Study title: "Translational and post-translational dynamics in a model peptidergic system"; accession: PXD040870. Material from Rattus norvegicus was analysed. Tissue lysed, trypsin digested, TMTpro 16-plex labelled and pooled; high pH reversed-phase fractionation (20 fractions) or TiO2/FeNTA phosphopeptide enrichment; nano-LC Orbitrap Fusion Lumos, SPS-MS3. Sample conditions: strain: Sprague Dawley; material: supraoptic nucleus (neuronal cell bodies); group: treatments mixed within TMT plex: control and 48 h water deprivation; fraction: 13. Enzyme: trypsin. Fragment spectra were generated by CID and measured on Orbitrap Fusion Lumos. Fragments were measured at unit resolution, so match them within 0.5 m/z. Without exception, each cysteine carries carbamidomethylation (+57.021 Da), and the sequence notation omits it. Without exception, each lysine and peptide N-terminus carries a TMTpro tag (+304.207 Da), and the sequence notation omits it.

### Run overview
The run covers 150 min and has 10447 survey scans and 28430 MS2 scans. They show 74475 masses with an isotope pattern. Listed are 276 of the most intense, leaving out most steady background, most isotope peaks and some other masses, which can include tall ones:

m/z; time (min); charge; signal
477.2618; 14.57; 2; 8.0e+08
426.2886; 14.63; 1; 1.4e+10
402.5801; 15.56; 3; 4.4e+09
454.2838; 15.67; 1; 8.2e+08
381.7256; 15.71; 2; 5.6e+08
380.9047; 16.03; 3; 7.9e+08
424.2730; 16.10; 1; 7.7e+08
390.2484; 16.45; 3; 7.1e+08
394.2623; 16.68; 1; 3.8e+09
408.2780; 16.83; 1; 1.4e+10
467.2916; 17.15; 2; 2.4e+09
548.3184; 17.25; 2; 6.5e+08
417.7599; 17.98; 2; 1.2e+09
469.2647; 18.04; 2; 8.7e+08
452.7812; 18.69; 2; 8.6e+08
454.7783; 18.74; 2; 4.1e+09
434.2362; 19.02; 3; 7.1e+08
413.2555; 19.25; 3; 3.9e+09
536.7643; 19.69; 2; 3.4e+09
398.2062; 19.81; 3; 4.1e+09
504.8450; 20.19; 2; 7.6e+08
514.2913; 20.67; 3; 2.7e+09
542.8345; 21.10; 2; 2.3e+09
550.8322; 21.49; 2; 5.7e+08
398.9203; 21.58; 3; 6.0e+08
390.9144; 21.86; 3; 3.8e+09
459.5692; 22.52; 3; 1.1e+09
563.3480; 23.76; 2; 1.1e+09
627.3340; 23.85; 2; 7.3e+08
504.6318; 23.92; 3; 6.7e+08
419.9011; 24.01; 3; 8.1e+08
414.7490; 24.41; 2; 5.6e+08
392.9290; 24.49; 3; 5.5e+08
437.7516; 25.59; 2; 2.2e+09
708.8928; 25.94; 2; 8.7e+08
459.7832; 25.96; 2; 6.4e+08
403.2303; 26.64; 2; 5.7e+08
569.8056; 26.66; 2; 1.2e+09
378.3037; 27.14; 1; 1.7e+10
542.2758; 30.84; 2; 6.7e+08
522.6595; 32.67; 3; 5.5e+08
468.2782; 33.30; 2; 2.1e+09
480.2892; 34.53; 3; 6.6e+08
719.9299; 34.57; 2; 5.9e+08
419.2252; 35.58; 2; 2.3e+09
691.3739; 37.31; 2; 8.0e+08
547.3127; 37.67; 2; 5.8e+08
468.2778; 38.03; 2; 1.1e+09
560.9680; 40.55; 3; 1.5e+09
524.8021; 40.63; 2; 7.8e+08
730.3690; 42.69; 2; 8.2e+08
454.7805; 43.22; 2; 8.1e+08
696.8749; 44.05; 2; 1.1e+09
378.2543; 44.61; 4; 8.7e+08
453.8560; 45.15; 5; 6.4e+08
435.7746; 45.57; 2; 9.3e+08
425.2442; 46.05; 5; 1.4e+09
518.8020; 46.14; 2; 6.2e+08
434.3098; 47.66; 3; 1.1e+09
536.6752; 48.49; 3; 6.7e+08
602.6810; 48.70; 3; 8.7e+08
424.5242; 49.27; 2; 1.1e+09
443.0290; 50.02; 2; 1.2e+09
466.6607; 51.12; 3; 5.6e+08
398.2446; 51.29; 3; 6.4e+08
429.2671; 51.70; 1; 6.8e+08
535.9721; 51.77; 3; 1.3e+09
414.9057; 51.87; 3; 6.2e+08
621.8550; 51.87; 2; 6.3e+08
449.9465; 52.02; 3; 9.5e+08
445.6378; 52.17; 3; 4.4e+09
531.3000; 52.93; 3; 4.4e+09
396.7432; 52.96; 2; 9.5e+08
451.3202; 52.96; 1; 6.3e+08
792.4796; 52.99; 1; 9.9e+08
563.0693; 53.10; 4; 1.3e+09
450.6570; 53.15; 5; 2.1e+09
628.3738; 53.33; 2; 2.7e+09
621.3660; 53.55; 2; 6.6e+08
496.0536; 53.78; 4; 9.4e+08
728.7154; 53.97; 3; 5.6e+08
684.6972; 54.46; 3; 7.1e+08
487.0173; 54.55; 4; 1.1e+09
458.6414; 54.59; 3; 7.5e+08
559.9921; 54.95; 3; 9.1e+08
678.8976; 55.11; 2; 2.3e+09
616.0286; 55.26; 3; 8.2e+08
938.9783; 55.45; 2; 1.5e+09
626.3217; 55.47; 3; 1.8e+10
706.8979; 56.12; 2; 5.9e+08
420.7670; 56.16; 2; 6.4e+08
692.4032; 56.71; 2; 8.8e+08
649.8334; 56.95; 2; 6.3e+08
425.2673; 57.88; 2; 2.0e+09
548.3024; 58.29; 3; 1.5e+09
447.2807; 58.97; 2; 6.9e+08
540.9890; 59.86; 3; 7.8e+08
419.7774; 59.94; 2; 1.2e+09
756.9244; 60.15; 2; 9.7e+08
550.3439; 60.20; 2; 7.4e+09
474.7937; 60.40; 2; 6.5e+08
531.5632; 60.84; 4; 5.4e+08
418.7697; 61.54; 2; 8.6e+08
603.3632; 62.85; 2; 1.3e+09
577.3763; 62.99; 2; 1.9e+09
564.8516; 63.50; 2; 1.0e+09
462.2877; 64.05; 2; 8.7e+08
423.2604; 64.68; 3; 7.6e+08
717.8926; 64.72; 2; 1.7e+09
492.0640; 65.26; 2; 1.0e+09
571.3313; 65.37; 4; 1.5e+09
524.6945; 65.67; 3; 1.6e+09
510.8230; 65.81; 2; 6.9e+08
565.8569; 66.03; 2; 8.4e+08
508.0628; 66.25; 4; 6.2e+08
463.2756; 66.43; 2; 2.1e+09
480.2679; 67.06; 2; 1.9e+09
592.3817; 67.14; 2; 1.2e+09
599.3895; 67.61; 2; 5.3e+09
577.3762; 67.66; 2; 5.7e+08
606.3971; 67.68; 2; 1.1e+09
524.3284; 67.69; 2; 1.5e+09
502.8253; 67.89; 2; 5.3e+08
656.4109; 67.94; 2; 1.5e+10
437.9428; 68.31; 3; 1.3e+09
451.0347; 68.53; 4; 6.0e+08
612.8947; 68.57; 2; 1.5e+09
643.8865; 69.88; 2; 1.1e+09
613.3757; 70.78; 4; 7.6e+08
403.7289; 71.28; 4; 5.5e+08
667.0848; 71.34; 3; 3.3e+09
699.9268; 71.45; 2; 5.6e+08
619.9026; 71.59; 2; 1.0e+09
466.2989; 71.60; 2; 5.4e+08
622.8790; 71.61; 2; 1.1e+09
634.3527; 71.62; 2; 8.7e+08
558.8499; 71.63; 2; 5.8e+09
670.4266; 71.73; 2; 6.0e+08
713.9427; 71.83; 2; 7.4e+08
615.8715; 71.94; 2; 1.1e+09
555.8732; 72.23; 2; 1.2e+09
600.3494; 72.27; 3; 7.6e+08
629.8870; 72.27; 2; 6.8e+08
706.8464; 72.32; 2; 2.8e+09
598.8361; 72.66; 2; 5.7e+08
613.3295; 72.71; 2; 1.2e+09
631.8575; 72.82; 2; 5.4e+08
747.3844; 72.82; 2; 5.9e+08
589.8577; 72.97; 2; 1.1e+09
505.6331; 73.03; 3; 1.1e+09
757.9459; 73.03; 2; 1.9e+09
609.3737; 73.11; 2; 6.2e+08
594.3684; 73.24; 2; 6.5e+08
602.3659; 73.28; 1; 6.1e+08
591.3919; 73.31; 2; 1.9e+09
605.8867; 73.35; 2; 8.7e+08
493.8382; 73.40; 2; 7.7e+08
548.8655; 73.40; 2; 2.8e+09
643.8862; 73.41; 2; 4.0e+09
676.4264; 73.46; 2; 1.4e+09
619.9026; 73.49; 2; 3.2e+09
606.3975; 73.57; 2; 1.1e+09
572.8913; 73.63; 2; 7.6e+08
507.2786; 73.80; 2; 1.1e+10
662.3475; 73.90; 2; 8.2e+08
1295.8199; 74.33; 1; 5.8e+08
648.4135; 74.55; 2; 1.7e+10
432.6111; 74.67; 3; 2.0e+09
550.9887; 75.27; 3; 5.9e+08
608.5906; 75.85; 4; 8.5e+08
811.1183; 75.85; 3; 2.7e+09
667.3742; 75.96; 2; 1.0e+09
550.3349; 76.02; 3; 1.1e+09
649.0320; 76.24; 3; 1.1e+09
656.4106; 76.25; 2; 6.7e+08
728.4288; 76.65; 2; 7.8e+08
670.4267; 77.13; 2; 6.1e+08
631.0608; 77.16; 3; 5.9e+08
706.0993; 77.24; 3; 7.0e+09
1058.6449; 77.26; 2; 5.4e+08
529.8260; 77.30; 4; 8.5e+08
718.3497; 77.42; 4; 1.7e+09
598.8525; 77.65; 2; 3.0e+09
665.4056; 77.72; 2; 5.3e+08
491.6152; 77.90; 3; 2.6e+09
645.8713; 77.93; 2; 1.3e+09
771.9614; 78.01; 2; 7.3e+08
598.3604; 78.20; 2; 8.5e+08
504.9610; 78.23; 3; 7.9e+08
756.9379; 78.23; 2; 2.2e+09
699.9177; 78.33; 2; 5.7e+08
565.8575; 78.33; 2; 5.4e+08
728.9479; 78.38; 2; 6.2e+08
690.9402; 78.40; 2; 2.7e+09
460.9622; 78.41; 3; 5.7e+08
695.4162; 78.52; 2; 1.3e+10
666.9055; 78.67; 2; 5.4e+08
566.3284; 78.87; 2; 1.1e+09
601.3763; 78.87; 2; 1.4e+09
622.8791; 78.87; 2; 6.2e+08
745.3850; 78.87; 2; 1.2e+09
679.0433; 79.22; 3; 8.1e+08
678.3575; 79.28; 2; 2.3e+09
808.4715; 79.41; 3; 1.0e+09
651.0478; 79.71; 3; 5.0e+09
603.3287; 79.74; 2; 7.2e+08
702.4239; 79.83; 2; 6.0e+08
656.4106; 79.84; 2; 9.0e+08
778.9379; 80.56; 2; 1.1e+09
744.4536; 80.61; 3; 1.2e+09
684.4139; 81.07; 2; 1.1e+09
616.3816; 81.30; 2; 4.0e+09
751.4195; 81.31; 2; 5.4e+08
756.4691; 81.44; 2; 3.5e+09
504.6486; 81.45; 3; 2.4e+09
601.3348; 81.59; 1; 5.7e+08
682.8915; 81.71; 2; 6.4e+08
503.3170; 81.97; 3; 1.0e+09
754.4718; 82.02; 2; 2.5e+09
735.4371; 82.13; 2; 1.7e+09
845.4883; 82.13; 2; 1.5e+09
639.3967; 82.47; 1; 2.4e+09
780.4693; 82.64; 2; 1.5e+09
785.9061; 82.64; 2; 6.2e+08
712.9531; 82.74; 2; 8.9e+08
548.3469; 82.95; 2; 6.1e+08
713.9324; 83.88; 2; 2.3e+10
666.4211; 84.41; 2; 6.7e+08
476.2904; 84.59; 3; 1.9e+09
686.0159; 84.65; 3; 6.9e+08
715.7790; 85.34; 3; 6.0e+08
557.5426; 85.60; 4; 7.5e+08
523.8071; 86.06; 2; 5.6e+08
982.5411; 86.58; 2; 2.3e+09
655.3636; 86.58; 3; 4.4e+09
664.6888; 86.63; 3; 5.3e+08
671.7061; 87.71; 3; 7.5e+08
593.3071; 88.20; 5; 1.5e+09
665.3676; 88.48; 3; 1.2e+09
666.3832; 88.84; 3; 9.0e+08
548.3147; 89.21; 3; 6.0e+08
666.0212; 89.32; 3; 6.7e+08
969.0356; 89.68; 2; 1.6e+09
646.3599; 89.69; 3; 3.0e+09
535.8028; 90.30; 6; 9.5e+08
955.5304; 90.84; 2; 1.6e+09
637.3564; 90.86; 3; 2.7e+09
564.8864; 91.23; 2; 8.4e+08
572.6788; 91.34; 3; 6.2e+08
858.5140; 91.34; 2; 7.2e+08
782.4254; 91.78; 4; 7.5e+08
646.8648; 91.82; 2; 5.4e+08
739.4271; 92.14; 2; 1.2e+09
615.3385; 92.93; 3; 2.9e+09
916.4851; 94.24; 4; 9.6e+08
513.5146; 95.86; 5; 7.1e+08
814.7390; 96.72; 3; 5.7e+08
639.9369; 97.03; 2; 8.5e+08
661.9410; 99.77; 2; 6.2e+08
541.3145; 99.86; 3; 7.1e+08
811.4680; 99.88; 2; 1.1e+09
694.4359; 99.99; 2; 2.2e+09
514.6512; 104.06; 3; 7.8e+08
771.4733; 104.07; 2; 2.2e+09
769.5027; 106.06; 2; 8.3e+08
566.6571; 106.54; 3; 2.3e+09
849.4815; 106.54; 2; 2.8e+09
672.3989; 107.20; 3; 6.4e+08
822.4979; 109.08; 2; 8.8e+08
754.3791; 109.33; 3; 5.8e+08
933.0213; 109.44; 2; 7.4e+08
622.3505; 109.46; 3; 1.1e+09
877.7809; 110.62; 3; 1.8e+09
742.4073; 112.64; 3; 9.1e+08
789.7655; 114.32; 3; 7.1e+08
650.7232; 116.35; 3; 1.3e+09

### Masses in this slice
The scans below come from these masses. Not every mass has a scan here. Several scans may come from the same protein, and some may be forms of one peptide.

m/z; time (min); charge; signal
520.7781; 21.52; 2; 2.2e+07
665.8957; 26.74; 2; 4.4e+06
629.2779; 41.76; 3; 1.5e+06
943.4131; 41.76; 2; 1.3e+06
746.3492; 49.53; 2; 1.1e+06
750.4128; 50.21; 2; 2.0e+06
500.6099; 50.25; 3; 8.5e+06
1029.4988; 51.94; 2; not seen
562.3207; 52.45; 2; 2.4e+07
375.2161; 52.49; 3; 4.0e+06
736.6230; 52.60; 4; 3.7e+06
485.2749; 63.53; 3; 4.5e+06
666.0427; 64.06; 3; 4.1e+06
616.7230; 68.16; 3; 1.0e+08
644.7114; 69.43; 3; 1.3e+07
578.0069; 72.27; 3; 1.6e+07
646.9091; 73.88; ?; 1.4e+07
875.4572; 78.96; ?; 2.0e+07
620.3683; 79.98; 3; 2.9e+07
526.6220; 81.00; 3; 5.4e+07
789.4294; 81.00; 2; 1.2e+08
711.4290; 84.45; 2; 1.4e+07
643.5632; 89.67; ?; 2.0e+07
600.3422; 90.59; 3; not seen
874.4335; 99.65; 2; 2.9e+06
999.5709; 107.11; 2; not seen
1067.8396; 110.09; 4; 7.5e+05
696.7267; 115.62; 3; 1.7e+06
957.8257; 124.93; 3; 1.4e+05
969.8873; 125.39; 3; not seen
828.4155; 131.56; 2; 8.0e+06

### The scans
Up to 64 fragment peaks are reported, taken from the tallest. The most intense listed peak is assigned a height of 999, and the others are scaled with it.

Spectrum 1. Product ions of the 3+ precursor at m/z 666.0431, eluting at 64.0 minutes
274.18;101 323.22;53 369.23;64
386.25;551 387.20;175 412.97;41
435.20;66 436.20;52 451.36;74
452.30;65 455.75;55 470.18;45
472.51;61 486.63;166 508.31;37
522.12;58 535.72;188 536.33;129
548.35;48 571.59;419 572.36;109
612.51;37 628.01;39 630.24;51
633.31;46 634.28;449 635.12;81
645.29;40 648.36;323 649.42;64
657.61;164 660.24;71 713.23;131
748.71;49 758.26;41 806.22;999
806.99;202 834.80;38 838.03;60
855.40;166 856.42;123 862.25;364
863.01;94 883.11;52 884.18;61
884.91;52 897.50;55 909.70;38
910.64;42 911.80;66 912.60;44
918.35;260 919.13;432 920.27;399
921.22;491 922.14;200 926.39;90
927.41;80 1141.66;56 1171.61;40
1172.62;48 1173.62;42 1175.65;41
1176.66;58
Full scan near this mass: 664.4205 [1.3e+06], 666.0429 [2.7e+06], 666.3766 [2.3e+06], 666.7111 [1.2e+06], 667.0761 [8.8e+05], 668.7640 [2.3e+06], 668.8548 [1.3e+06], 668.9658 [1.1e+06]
Possible sequences:
* KSFVAPGEADGPGR [0.99]
Source protein: Centrosomal protein 170B (Cep170b, D4A1G8)
Annotation: y4 = 386.25 | y4 13C = 387.20 | b2++ = 412.97 | b3++ = 486.63 | b4++ = 535.72 | b5++ = 571.59 | y13++ = 630.24 | b7++ = 648.36 | b8++ = 713.23 | b9++ = 748.71 | y8 = 758.26 | b10++ = 806.22 | y9 = 855.40 | b12++ = 883.11 | b13++ = 911.80 | y10 = 926.39 | b5 = 1141.66 | y12 = 1172.62 | y12 13C = 1173.62

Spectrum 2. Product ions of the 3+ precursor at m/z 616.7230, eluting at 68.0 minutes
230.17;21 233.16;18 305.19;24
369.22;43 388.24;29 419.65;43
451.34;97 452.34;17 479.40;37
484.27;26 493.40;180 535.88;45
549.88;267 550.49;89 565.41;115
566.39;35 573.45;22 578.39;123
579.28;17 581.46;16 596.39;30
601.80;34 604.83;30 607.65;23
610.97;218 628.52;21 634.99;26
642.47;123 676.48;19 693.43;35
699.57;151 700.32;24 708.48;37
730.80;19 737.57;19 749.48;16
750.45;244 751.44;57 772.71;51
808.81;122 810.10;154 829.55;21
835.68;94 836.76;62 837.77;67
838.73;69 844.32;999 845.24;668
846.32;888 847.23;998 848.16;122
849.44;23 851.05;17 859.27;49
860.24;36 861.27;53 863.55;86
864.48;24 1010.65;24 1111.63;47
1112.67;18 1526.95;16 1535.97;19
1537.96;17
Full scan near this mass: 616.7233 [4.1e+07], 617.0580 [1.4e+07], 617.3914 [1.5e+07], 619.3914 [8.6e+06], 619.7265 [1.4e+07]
Possible sequences:
* KTFLGQNK [0.99]
Source protein: Protein RUFY3 (Rufy3, Q5FVJ0)
Annotation: b1++ = 369.22 | y1 = 451.34 | y1 13C = 452.34 | b3++ = 493.40 | b4++ = 549.88 | y2 = 565.41 | y2 13C = 566.39 | b5++ = 578.39 | prec-H2O+++ = 610.97 | b6++ = 642.47 | y3 = 693.43 | b7++ = 699.57 | b1 = 737.57 | y4 = 750.45 | y4 13C = 751.44 | b2 = 838.73 | y5 = 863.55 | y5 13C = 864.48 | y6 = 1010.65 | y7 = 1111.63 | y7 13C = 1112.67

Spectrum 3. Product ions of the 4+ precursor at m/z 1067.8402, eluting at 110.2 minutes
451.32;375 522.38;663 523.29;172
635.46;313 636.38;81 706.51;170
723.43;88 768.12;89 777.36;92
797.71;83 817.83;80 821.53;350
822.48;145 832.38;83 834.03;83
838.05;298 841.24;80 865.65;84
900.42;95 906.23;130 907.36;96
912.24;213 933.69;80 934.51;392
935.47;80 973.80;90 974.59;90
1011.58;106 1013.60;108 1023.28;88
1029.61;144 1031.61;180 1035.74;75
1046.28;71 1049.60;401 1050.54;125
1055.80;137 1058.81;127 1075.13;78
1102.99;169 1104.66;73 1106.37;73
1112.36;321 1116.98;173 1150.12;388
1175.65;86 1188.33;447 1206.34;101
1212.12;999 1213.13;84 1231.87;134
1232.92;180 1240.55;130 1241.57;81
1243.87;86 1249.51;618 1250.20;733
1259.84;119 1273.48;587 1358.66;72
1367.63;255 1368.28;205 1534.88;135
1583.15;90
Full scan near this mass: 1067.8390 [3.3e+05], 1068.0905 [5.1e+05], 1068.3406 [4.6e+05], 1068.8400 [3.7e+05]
Possible sequences:
* KYLKPETEESLCQSQPSMDGILDAIAK [0.98]
Source protein: Exocyst complex component 3 (Exoc3, Q62825)
Annotation: y1 = 451.32 | y2 = 522.38 | y2 13C = 523.29 | y3 = 635.46 | y3 13C = 636.38 | y4 = 706.51 | b4++ = 723.43 | y12++ = 768.12 | y5 = 821.53 | y5 13C = 822.48 | y13++ = 832.38 | b15+++ = 912.24 | y6 = 934.51 | y6 13C = 935.47 | b17+++ = 973.80 | b3 = 1013.60 | y7-H2O = 1029.61 | b19+++ = 1055.80 | y8 = 1104.66 | b21+++ = 1112.36 | b22+++ = 1150.12 | b23+++ = 1188.33 | b24+++ = 1212.12 | b26+++ = 1273.48 | b15-H2O++ = 1358.66 | b15++ = 1367.63 | y12 = 1534.88 | b19++ = 1583.15

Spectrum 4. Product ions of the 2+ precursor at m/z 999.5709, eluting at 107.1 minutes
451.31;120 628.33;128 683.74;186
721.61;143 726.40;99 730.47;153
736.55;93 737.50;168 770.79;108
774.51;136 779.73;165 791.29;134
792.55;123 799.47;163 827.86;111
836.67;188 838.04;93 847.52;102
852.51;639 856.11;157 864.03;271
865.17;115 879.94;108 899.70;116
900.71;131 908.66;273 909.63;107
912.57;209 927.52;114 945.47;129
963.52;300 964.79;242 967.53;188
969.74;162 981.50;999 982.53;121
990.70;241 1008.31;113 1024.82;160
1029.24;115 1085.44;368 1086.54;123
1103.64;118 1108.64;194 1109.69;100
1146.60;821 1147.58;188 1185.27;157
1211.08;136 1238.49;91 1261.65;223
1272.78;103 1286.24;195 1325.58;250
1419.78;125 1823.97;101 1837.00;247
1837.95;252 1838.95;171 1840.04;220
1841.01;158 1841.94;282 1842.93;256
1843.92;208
Possible sequences:
* KDFSSVFQYLR [0.99]
Source protein: 3-hydroxyisobutyrate dehydrogenase, mitochondrial (Hibadh, P29266)
Annotation: y3 = 451.31 | y5 = 726.40 | b1 = 737.50 | b2 = 852.51 | b9++ = 856.11 | y7 = 912.57 | b3-H2O = 981.50 | prec-H2O++ = 990.70 | y9 = 1146.60 | y9 13C = 1147.58 | y10 = 1261.65 | b6 = 1272.78 | b7 = 1419.78 | b10 = 1823.97

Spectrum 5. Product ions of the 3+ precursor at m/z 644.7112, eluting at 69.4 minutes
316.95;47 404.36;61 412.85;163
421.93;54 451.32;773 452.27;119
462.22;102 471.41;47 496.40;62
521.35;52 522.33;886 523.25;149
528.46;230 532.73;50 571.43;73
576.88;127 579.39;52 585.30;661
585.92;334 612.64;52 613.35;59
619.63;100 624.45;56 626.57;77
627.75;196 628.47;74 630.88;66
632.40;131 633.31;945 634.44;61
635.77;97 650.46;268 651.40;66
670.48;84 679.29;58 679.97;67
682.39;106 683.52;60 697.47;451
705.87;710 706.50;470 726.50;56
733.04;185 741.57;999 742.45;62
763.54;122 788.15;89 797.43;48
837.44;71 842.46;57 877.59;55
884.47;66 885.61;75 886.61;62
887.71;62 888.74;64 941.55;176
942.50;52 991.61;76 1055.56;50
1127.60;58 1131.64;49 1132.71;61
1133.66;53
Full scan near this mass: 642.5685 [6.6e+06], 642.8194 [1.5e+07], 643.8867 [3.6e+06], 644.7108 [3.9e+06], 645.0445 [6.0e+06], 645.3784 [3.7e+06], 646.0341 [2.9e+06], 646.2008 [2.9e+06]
Possible sequences:
* HLN[+0.9840]ATVNNLQAK [0.95]
Source protein: Protein RUFY3 (Rufy3, Q5FVJ0)
Annotation: y1 = 451.32 | y1 13C = 452.27 | b6-H2O++ = 462.22 | b6++ = 471.41 | y6++ = 496.40 | y2 = 522.33 | y2 13C = 523.25 | b7++ = 528.46 | b8++ = 585.30 | y3 = 650.46 | y3 13C = 651.40 | b3 = 670.48 | b10++ = 705.87 | b11++ = 741.57 | y4 = 763.54 | b5 = 842.46 | y5 = 877.59 | b6 = 941.55 | b6 13C = 942.50 | y6 = 991.61 | b7 = 1055.56

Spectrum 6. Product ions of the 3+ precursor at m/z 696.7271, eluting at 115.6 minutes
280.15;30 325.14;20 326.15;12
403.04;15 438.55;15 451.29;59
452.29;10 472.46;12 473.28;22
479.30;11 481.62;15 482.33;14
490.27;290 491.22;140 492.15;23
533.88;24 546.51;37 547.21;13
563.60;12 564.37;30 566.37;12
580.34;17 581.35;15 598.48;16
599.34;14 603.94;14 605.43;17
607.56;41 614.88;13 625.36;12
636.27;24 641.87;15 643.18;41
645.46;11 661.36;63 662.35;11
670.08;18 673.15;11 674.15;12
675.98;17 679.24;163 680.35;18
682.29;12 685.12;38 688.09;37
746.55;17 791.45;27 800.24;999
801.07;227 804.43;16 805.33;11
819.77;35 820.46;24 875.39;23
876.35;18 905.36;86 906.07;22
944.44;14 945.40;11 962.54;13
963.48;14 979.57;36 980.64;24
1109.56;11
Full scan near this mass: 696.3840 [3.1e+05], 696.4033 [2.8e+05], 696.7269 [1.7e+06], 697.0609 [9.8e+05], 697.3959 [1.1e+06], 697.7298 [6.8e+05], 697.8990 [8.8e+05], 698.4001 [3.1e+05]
Possible sequences:
* EAN[+0.9840]LAASFGKPINF [0.75]
Source protein: Dihydrolipoyl dehydrogenase, mitochondrial (Dld, Q6P6R2), if the peptide is right
Annotation: y2 = 280.15 | y4 = 490.27 | b8-H2O++ = 546.51 | y8++ = 607.56 | y9++ = 643.18 | b10++ = 800.24 | b6 = 875.39 | b12++ = 905.36 | y6 = 979.57 | y6 13C = 980.64

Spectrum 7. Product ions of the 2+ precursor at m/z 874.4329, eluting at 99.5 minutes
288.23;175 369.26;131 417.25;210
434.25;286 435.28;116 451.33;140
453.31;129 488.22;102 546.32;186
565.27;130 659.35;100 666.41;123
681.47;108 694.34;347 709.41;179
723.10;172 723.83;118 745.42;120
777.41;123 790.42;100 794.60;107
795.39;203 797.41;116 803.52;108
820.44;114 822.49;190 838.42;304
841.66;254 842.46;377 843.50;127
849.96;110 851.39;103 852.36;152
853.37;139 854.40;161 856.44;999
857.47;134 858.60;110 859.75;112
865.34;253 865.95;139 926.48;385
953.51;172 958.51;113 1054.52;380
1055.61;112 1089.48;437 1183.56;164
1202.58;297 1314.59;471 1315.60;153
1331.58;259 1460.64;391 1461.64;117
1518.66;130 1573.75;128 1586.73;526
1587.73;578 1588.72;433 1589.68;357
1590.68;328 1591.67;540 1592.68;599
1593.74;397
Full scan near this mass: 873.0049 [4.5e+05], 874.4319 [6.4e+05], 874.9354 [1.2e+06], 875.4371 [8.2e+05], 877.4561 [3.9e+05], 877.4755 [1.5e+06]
Possible sequences:
* EMETMYIEELR [0.99]
Source protein: Calcium dependent secretion activator 2 (Cadps2, A0A8I6GDI0)
Annotation: y2 = 288.23 | y3 = 417.25 | b1 = 434.25 | b1 13C = 435.28 | y4 = 546.32 | b2 = 565.27 | y5 = 659.35 | a3 = 666.41 | b3 = 694.34 | b4-H2O = 777.41 | b4 = 795.39 | y6 = 822.49 | prec-H2O++ = 865.34 | b5 = 926.48 | y7 = 953.51 | y8 = 1054.52 | y8 13C = 1055.61 | b6 = 1089.48 | y9 = 1183.56 | b7 = 1202.58 | y10 = 1314.59 | y10 13C = 1315.60 | b8 = 1331.58 | b9 = 1460.64 | b9 13C = 1461.64 | b10 = 1573.75

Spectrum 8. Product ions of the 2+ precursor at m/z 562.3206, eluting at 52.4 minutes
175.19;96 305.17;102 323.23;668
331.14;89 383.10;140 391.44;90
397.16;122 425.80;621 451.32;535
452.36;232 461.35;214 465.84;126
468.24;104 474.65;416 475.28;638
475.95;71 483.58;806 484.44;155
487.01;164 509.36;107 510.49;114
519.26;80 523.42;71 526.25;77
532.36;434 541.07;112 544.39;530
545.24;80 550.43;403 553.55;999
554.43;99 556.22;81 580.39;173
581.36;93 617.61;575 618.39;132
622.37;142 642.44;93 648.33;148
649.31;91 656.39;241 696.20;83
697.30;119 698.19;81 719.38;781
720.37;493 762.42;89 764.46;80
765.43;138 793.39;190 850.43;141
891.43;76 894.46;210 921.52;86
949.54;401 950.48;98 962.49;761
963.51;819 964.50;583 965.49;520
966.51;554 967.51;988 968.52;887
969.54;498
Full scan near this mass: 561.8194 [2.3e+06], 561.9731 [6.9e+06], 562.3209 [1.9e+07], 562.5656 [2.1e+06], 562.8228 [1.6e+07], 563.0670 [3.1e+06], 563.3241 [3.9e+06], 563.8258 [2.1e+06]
Possible sequences:
* GFFHGVR [0.95]
Source protein: Tricarboxylate transport protein, mitochondrial (Slc25a1, P32089)
Annotation: y1 = 175.19 | y3 = 331.14 | b5++ = 425.80 | y4 = 468.24 | b6++ = 475.28 | b2 = 509.36 | prec-H2O++ = 553.55 | b3 = 656.39 | y6 = 762.42 | b4 = 793.39 | b5 = 850.43 | b6 = 949.54 | b6 13C = 950.48

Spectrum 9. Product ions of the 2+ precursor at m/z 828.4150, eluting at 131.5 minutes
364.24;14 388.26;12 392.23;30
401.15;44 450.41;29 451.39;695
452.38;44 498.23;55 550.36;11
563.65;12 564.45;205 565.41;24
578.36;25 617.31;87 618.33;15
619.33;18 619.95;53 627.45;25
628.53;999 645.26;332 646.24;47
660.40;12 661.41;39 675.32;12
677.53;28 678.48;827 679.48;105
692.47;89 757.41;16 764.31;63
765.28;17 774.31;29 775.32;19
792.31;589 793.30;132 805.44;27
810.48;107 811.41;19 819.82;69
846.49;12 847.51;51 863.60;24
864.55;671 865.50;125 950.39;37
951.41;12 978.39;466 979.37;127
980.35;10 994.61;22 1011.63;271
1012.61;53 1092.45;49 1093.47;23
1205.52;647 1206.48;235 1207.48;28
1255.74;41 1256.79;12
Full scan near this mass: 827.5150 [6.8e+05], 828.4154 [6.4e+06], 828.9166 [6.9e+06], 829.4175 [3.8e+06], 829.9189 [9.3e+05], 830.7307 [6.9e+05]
Possible sequences:
* EEDADDPEK [0.85]
Source protein: Ryanodine receptor 1 (Ryr1, F1LMY4)
Annotation: y1 = 451.39 | y1 13C = 452.38 | y3 = 677.53 | b3 = 678.48 | b3 13C = 679.48 | y4-H2O = 774.31 | y4 = 792.31 | y4 13C = 793.30 | b5 = 864.55 | b5 13C = 865.50 | y6 = 978.39 | b8 = 1205.52 | b8 13C = 1206.48

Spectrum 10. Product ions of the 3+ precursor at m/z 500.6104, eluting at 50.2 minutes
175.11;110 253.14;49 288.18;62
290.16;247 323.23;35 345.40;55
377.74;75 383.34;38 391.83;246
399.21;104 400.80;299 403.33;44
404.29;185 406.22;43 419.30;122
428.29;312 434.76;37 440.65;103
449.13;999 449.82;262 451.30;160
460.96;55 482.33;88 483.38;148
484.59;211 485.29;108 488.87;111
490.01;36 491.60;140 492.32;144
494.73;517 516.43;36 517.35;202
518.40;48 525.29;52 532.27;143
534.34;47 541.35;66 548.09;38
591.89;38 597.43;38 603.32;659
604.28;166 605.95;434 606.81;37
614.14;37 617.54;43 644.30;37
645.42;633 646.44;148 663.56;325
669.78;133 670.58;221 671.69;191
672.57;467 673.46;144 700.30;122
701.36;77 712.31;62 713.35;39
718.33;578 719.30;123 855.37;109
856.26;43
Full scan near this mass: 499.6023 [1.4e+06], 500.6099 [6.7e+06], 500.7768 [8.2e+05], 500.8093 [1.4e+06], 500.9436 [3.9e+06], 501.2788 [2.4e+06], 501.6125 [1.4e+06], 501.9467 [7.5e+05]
Possible sequences:
* VIQHN[+0.9840]ALEDR [0.99]
Source protein: Dynamin-like GTPase OPA1, mitochondrial (Opa1, Q2TA68)
Annotation: y1 = 175.11 | y2 = 290.16 | b4++ = 391.83 | b1 = 404.29 | y3 or y7-H2O++ = 419.30 | y7++ = 428.29 | b5++ = 449.13 | y8-H2O++ = 483.38 | y8++ = 492.32 | prec-H2O+++ = 494.73 | b2 = 517.35 | b2 13C = 518.40 | y4 = 532.27 | b7++ = 541.35 | y5 = 603.32 | y5 13C = 604.28 | b8++ = 605.95 | b3 = 645.42 | b3 13C = 646.44 | b9++ = 663.56 | y6-H2O = 700.30 | y6 = 718.33 | y6 13C = 719.30 | y7 = 855.37 | y7 13C = 856.26

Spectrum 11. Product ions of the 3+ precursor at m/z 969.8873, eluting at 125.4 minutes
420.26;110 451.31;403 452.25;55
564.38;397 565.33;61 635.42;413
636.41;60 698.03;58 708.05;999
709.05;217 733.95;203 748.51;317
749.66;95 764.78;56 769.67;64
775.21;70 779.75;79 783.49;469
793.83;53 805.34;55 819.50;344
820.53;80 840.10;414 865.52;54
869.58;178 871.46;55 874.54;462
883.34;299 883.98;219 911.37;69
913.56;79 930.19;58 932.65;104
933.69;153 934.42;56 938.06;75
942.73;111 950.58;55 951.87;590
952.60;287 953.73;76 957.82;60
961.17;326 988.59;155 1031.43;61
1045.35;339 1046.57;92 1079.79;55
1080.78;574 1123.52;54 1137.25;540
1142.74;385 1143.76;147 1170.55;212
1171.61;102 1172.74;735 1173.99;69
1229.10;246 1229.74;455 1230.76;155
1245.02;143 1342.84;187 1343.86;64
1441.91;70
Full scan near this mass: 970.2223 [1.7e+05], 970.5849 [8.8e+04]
Possible sequences:
* DPSGHDQEPQAVLSPLIAIALK [0.99]
Source protein: Phosphoglucomutase-like protein 5 (Pgm5, D3ZVR9)
Annotation: b1 = 420.26 | y1 = 451.31 | y1 13C = 452.25 | y2 = 564.38 | y2 13C = 565.33 | y3 = 635.42 | y3 13C = 636.41 | b11++ = 733.95 | y4 = 748.51 | y4 13C = 749.66 | b12++ = 783.49 | y5 = 819.50 | y5 13C = 820.53 | b13++ = 840.10 | y14++ = 869.58 | b14-H2O++ = 874.54 | b14++ = 883.34 | y6 = 932.65 | b16++ = 988.59 | b17++ = 1045.35 | b18++ = 1080.78 | b19++ = 1137.25 | y8 = 1142.74 | y8 13C = 1143.76 | b8 = 1170.55 | b8 13C = 1171.61 | b20++ = 1172.74 | b21++ = 1229.10 | y9 = 1229.74 | y9 13C = 1230.76 | y21++ = 1245.02 | y10 = 1342.84 | y10 13C = 1343.86 | y11 = 1441.91

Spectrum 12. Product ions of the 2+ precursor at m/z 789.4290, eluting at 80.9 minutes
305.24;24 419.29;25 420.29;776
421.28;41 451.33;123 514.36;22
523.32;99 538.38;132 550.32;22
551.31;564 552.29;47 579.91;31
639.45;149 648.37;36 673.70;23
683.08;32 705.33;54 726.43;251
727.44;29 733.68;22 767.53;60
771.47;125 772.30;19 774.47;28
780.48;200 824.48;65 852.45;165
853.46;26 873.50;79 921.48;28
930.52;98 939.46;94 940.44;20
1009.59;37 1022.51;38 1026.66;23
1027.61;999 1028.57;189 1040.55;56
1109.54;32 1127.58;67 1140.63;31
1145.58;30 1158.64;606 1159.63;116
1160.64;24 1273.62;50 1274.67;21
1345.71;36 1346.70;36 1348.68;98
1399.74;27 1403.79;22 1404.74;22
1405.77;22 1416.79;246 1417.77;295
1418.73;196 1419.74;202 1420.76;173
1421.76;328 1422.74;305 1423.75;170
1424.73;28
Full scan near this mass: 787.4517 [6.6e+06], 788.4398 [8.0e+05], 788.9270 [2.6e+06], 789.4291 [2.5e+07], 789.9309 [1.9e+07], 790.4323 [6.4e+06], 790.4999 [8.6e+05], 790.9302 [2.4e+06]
Possible sequences:
* DMPGFSTSK [0.99]
Source protein: Isovaleryl-CoA dehydrogenase, mitochondrial (Ivd, P12007)
Annotation: b1 = 420.29 | b1 13C = 421.28 | y1 = 451.33 | y7++ = 514.36 | a2 = 523.32 | y2 = 538.38 | b2 = 551.31 | b2 13C = 552.29 | y8++ = 579.91 | y3 = 639.45 | b3 = 648.37 | b4 = 705.33 | y4 = 726.43 | y4 13C = 727.44 | prec-H2O++ = 780.48 | a5 = 824.48 | b5 = 852.45 | b5 13C = 853.46 | y5 = 873.50 | b6-H2O = 921.48 | y6 = 930.52 | b6 = 939.46 | b6 13C = 940.44 | y7-H2O = 1009.59 | b7-H2O = 1022.51 | y7 = 1027.61 | y7 13C = 1028.57 | b7 = 1040.55 | b8-H2O = 1109.54 | b8 = 1127.58 | y8-H2O = 1140.63 | y8 = 1158.64 | y8 13C = 1159.63

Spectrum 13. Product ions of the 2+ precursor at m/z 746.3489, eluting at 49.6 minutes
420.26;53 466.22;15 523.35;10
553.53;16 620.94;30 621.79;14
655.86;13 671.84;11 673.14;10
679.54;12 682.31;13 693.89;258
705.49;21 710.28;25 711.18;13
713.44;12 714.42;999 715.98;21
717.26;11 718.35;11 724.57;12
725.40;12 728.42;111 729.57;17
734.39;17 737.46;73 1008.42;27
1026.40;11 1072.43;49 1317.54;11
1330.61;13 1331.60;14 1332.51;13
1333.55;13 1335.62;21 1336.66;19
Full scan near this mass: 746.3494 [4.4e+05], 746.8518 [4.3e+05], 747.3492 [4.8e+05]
Possible sequences:
* DGLM[+15.9949]CEQYR [0.90]
Source protein: Exocyst complex component 3 (Exoc3, Q62825)
Annotation: b1 = 420.26 | b6-H2O = 1008.42 | y8 = 1072.43

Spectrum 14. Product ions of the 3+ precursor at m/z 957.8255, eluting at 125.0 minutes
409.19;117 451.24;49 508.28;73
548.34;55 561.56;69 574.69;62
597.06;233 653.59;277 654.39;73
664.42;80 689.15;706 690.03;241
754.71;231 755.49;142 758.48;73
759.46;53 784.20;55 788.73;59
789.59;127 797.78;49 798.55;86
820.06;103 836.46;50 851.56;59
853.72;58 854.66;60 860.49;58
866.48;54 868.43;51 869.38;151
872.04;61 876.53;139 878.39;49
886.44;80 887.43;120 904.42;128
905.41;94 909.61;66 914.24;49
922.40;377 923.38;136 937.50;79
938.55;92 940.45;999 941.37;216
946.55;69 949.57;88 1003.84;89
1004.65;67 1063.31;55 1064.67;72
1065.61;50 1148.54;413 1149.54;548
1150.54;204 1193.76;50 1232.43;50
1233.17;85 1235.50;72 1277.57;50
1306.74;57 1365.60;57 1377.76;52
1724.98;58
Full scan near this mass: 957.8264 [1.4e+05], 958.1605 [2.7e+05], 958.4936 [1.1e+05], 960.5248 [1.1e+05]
Possible sequences:
* LISGEFIGALAMSEPNAGSDVVSM[+15.9949]R [0.90]
Source protein: Isovaleryl-CoA dehydrogenase, mitochondrial (Ivd, P12007)
Annotation: y3 = 409.19 | y4 = 508.28 | y11++ = 574.69 | b9++ = 597.06 | b10++ = 653.59 | b11++ = 689.15 | b12++ = 754.71 | y8 = 866.48 | y18++ = 904.42 | y9 = 937.50 | b17++ = 1003.84 | b7 = 1064.67 | b7 13C = 1065.61 | y11 = 1148.54 | b22++ = 1232.43 | y12 = 1277.57

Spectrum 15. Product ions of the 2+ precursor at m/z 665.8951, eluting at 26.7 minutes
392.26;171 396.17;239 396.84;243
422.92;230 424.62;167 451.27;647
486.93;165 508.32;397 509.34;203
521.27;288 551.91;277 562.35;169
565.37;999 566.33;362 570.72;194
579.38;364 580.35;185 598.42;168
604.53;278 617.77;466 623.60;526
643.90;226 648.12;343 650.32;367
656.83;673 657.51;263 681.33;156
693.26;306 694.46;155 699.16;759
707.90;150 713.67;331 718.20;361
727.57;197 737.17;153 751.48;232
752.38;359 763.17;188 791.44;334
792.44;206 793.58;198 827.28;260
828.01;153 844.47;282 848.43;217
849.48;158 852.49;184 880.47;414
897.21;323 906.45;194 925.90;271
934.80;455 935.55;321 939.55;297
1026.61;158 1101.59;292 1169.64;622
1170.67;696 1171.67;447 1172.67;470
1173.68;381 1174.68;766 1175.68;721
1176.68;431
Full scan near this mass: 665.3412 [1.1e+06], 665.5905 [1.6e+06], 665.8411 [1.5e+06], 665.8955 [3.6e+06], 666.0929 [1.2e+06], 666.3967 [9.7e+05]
Possible sequences:
* SSTTAQK [0.99]
Source protein: Centrosomal protein 170B (Cep170b, D4A1G8)
Annotation: b1 = 392.26 | y1 or a2 = 451.27 | y2-NH3 or b3-H2O = 562.35 | y2 = 579.38 | b3 = 580.35 | y3 = 650.32 | prec-H2O++ = 656.83 | b4 = 681.33 | y4 = 751.48 | b5 = 752.38 | y5 = 852.49 | b6 = 880.47 | y6 = 939.55

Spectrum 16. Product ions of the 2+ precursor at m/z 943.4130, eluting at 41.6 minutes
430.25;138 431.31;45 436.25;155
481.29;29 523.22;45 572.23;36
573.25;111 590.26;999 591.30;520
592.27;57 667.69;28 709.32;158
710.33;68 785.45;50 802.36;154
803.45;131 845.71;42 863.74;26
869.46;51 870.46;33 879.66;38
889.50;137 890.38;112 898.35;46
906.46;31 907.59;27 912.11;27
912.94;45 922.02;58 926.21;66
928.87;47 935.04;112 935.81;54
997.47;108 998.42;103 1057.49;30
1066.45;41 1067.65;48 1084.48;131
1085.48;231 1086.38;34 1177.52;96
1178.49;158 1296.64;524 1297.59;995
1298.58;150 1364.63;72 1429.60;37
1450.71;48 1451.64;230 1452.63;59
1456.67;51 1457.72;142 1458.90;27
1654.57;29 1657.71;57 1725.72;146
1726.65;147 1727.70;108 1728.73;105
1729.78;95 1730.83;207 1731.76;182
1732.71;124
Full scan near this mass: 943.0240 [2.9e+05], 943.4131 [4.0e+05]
Possible sequences:
* MSGECQSPDCPGTR [0.99]
Source protein: E3 ubiquitin-protein ligase parkin (Prkn, Q9JK66)
Annotation: y4 = 430.25 | y4 13C = 431.31 | b1 = 436.25 | b2 = 523.22 | y5-H2O = 572.23 | y5-NH3 = 573.25 | y5 = 590.26 | y5 13C = 591.30 | b4 = 709.32 | b4 13C = 710.33 | y7-NH3 = 785.45 | y7 = 802.36 | b5 = 869.46 | b5 13C = 870.46 | y8 = 889.50 | b6 = 997.47 | b7-H2O = 1066.45 | b7 = 1084.48 | y10 = 1177.52 | b9 = 1296.64 | y13 = 1450.71 | b10 = 1456.67

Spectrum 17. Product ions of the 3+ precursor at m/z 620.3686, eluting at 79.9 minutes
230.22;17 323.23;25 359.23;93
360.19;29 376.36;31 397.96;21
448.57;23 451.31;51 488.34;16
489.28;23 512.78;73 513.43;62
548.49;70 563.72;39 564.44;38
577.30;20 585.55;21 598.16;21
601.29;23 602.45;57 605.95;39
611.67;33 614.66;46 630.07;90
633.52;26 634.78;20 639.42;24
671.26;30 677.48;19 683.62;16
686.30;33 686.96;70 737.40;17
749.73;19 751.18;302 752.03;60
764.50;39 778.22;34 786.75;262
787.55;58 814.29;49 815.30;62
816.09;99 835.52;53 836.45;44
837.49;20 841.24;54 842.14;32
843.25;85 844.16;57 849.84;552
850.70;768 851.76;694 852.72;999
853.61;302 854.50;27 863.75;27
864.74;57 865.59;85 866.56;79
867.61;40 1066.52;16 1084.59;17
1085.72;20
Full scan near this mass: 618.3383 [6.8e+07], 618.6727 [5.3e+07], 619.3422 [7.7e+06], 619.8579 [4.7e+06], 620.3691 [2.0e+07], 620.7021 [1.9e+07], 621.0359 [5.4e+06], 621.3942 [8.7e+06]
Possible sequences:
* GKTEAYLEAIR [0.99]
Source protein: Secretogranin-3 (Scg3, P47868)
Annotation: y3 = 359.23 | y3 13C = 360.19 | b5++ = 548.49 | y5 = 601.29 | b6++ = 630.07 | b8++ = 751.18 | y6 = 764.50 | b9++ = 786.75 | y7 = 835.52 | b10++ = 843.25

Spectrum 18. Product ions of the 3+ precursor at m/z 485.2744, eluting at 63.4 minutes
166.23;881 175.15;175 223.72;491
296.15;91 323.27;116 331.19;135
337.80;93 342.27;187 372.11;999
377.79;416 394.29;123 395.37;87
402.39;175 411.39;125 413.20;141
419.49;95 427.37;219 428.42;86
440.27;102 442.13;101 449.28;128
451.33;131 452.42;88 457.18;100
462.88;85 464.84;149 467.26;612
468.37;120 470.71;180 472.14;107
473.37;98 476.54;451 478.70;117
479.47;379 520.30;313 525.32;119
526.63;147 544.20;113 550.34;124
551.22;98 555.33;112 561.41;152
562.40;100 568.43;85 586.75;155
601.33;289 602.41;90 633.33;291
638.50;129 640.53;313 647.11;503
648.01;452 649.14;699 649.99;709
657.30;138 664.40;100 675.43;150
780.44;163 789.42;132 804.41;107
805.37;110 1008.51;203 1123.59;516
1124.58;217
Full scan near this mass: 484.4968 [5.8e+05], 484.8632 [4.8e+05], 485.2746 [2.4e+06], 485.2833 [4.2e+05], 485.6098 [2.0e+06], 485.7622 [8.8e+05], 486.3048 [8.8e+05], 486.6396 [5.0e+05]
Possible sequences:
* NTLFLDDRR [0.99]
Source protein: Acid ceramidase (Asah1, Q6P7S1)
Annotation: y2++ = 166.23 | y1 = 175.15 | y3++ = 223.72 | y2 = 331.19 | y5++ = 337.80 | y6-H2O++ = 402.39 | y6++ = 411.39 | prec-H2O+++ = 479.47 | b2 = 520.30 | y4-NH3 = 544.20 | y4 = 561.41 | b3 = 633.33 | b8++ = 640.53 | y5-NH3 = 657.30 | b4 = 780.44 | y6-NH3 = 804.41 | b6 = 1008.51 | b7 = 1123.59 | b7 13C = 1124.58

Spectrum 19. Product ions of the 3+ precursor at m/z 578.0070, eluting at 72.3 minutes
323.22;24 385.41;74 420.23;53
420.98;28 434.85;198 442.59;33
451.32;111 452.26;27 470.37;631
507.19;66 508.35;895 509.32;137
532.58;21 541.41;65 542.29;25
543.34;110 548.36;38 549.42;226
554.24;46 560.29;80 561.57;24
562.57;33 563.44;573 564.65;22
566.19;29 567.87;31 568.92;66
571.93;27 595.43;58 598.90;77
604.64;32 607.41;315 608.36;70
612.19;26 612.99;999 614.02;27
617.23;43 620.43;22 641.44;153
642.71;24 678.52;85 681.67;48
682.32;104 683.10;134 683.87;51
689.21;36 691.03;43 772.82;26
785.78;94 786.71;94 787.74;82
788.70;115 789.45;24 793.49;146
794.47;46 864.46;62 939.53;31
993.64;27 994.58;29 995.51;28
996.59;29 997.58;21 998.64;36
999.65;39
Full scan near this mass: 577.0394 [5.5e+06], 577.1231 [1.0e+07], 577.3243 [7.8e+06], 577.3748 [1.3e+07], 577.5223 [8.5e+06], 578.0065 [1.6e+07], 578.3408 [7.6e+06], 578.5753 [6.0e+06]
Possible sequences:
* THPEVAWVGK [0.99]
Source protein: Dihydrolipoyl dehydrogenase, mitochondrial (Dld, Q6P6R2)
Annotation: b5++ = 434.85 | y1 = 451.32 | y1 13C = 452.26 | b6++ = 470.37 | y2 = 508.35 | y2 13C = 509.32 | b2 = 543.34 | b7++ = 563.44 | y8++ = 595.43 | y3 = 607.41 | y3 13C = 608.36 | b8++ = 612.99 | b9++ = 641.44 | y4 = 793.49 | y4 13C = 794.47 | y5 = 864.46 | b6 = 939.53

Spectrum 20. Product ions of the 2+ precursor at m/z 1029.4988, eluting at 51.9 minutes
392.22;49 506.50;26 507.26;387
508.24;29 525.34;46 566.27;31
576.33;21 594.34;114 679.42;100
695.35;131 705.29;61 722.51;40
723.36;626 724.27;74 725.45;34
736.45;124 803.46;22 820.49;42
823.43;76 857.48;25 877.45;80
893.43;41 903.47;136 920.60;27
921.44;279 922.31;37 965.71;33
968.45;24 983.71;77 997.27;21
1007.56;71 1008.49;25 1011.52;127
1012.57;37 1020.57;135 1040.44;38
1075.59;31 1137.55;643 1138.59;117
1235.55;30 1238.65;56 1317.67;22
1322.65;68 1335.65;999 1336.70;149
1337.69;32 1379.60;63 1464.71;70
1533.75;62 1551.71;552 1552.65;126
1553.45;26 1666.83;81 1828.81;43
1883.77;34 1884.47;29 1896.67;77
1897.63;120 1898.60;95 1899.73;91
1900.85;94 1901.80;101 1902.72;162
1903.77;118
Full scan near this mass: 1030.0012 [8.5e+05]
Possible sequences:
* SDSEPTPGCSGPGPGPVR [0.99]
Source protein: tRNA-splicing endonuclease subunit SEN15 (Tsen15, A6ICT4)
Annotation: b1 = 392.22 | b2 = 507.26 | y5 = 525.34 | a3 = 566.27 | b3-H2O = 576.33 | b3 = 594.34 | y7 = 679.42 | a4 = 695.35 | b4-H2O = 705.29 | b4 = 723.36 | b4 13C = 724.27 | y8 = 736.45 | b5 = 820.49 | y9 = 823.43 | a6 = 893.43 | b6-H2O = 903.47 | b6 = 921.44 | b6 13C = 922.31 | prec-H2O++ = 1020.57 | y11 = 1040.44 | b8 = 1075.59 | y12 = 1137.55 | y12 13C = 1138.59 | b9 = 1235.55 | y13 = 1238.65 | y14-H2O = 1317.67 | b10 = 1322.65 | y14 = 1335.65 | y14 13C = 1336.70 | b11 = 1379.60 | y15 = 1464.71 | y16 = 1551.71 | y16 13C = 1552.65 | y17 = 1666.83 | b17 = 1883.77

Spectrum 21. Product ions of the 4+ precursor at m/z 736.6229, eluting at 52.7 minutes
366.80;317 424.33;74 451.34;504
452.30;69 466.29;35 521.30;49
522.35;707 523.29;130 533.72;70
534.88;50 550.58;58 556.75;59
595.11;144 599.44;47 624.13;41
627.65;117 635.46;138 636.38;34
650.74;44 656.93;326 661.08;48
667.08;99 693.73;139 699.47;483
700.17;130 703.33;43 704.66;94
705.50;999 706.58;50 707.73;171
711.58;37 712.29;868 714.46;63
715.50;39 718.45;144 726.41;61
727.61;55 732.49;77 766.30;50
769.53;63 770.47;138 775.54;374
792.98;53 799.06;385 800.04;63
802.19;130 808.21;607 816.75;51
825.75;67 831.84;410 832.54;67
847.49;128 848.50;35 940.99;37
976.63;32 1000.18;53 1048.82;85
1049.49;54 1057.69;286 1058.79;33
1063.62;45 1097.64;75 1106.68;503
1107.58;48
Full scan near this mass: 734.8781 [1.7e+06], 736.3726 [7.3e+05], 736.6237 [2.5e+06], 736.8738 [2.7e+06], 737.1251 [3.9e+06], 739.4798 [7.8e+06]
Possible sequences:
* GHKHEDGTQS[+79.9663]DSEDPLAK [0.65]
* GHKHEDGTQSDS[+79.9663]EDPLAK [0.20]
* GHKHEDGT[+79.9663]QSDSEDPLAK [0.10]
Positional isomers that this scan does not fully resolve.
Source protein: Centrosomal protein 170B (Cep170b, D4A1G8)
Annotation under the best match: y4++ = 366.80 | y1 = 451.34 | y1 13C = 452.30 | y2 = 522.35 | y2 13C = 523.29 | b11-H3PO4+++ = 595.11 | b11+++ = 627.65 | y3 = 635.46 | y3 13C = 636.38 | b6++ or b12+++ = 656.93 | b14-H3PO4+++ = 705.50 | prec-H3PO4++++ = 712.29 | y4-H2O = 714.46 | y4 = 732.49 | b15+++ = 770.47 | b16-H3PO4+++ = 775.54 | b16+++ = 808.21 | b17+++ = 831.84 | y5 = 847.49 | y5 13C = 848.50 | b11++ = 940.99 | y6 = 976.63 | b13-H3PO4++ = 1000.18 | b13++ = 1048.82 | b14-H3PO4++ = 1057.69 | y7 = 1063.62 | b14++ = 1106.68

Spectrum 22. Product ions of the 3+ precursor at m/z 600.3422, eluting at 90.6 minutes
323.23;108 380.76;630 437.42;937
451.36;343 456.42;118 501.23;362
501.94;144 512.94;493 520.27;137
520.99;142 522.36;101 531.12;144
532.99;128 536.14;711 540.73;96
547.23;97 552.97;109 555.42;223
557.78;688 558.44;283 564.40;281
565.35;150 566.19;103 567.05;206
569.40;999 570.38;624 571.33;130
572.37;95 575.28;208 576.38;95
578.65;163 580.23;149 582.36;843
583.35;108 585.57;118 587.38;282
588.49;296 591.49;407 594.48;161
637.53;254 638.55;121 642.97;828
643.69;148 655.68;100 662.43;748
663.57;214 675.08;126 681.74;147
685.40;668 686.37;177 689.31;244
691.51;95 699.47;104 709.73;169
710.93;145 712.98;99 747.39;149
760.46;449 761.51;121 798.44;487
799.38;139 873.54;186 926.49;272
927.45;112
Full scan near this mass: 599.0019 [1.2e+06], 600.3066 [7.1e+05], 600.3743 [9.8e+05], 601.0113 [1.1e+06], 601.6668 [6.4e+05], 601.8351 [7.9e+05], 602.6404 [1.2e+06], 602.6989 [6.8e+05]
Possible sequences:
* NGVNALQLDPALNR [0.99]
Source protein: WD repeat-containing protein 48 (Wdr48, A6I3Y0)
Annotation: b7++ = 501.23 | y9++ = 520.27 | b8++ = 557.78 | y5 = 570.38 | y5 13C = 571.33 | b3 = 575.28 | b3 13C = 576.38 | y12++ = 662.43 | y6 = 685.40 | y6 13C = 686.37 | b4 = 689.31 | b11++ = 699.47 | b5 = 760.46 | b5 13C = 761.51 | y7 = 798.44 | y7 13C = 799.38 | b6 = 873.54 | y8 = 926.49 | y8 13C = 927.45

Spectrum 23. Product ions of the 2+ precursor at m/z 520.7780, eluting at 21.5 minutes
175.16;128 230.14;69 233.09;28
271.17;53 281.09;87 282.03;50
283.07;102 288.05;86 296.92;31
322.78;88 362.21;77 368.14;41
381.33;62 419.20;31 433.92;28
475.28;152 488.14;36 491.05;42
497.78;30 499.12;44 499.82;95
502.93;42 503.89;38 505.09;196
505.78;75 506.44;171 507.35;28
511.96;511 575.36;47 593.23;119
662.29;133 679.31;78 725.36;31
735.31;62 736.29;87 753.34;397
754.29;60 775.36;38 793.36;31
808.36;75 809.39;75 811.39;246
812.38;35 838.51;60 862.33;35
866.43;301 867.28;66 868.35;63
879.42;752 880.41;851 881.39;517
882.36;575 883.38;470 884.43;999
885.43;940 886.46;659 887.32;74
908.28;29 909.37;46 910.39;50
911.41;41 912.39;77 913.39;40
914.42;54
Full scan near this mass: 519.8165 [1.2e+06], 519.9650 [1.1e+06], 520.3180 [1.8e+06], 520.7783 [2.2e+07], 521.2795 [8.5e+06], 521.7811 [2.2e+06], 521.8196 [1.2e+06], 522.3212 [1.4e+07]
Possible sequences:
* GGSSCLR [0.99]
Source protein: CUGBP Elav-like family member 4 (Celf4, A0A8I5ZKE7)
Annotation: y1 = 175.16 | y2-NH3 = 271.17 | y2 = 288.05 | b1 = 362.21 | b2 = 419.20 | b3 = 506.44 | b3 13C = 507.35 | prec-H2O++ = 511.96 | b4-H2O = 575.36 | b4 = 593.23 | y6-NH3 = 662.29 | y6 = 679.31 | a5 = 725.36 | b5-H2O = 735.31 | b5-NH3 = 736.29 | b5 = 753.34 | b5 13C = 754.29 | b6 = 866.43 | b6 13C = 867.28

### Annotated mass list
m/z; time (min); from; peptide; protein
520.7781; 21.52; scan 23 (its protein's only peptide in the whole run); GGSSCLR; Celf4 (rests on one peptide)
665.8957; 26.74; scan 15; SSTTAQK; Cep170b
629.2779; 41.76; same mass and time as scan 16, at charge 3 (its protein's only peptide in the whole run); MSGECQSPDCPGTR; Prkn (rests on one peptide)
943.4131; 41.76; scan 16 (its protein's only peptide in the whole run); MSGECQSPDCPGTR; Prkn (rests on one peptide)
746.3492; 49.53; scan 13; DGLM[+15.9949]CEQYR; Exoc3
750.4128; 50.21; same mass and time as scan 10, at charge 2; VIQHN[+0.9840]ALEDR; Opa1
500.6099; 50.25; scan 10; VIQHN[+0.9840]ALEDR; Opa1
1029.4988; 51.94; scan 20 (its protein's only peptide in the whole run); SDSEPTPGCSGPGPGPVR; Tsen15 (rests on one peptide)
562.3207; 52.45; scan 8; GFFHGVR; Slc25a1
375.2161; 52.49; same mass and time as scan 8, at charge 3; GFFHGVR; Slc25a1
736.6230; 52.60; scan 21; GHKHEDGTQS[+79.9663]DSEDPLAK (site uncertain); Cep170b
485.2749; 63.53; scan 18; NTLFLDDRR; Asah1
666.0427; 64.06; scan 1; KSFVAPGEADGPGR; Cep170b
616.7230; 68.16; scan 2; KTFLGQNK; Rufy3
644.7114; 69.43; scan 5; HLN[+0.9840]ATVNNLQAK; Rufy3
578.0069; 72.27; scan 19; THPEVAWVGK; Dld
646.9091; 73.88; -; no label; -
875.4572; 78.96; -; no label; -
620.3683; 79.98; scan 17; GKTEAYLEAIR; Scg3
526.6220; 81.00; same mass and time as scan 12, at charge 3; DMPGFSTSK; Ivd
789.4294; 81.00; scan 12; DMPGFSTSK; Ivd
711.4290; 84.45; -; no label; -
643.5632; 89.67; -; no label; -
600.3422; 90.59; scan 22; NGVNALQLDPALNR; Wdr48
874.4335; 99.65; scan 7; EMETMYIEELR; Cadps2
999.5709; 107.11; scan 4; KDFSSVFQYLR; Hibadh
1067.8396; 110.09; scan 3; KYLKPETEESLCQSQPSMDGILDAIAK; Exoc3
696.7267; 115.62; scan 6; EAN[+0.9840]LAASFGKPINF (uncertain); Dld, if the peptide is right
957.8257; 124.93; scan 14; LISGEFIGALAMSEPNAGSDVVSM[+15.9949]R; Ivd
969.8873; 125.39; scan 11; DPSGHDQEPQAVLSPLIAIALK; Pgm5
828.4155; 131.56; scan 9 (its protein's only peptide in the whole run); EEDADDPEK; Ryr1 (rests on one peptide)

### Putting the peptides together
- Scans 1, 15 and 21: 3 peptides of Centrosomal protein 170B (Cep170b, D4A1G8). These scans cover residues 351-368, 801-814 and 1085-1091 of its 1575 residues.
- Scans 2 and 5: 2 peptides of Protein RUFY3 (Rufy3, Q5FVJ0). These scans cover residues 120-127 and 273-284 of its 469 residues.
- Scans 3 and 13: 2 peptides of Exocyst complex component 3 (Exoc3, Q62825). These scans cover residues 163-171 and 520-546 of its 755 residues.
- Scans 12 and 14: 2 peptides of Isovaleryl-CoA dehydrogenase, mitochondrial (Ivd, P12007). These scans cover residues 154-178 and 231-239 of its 424 residues.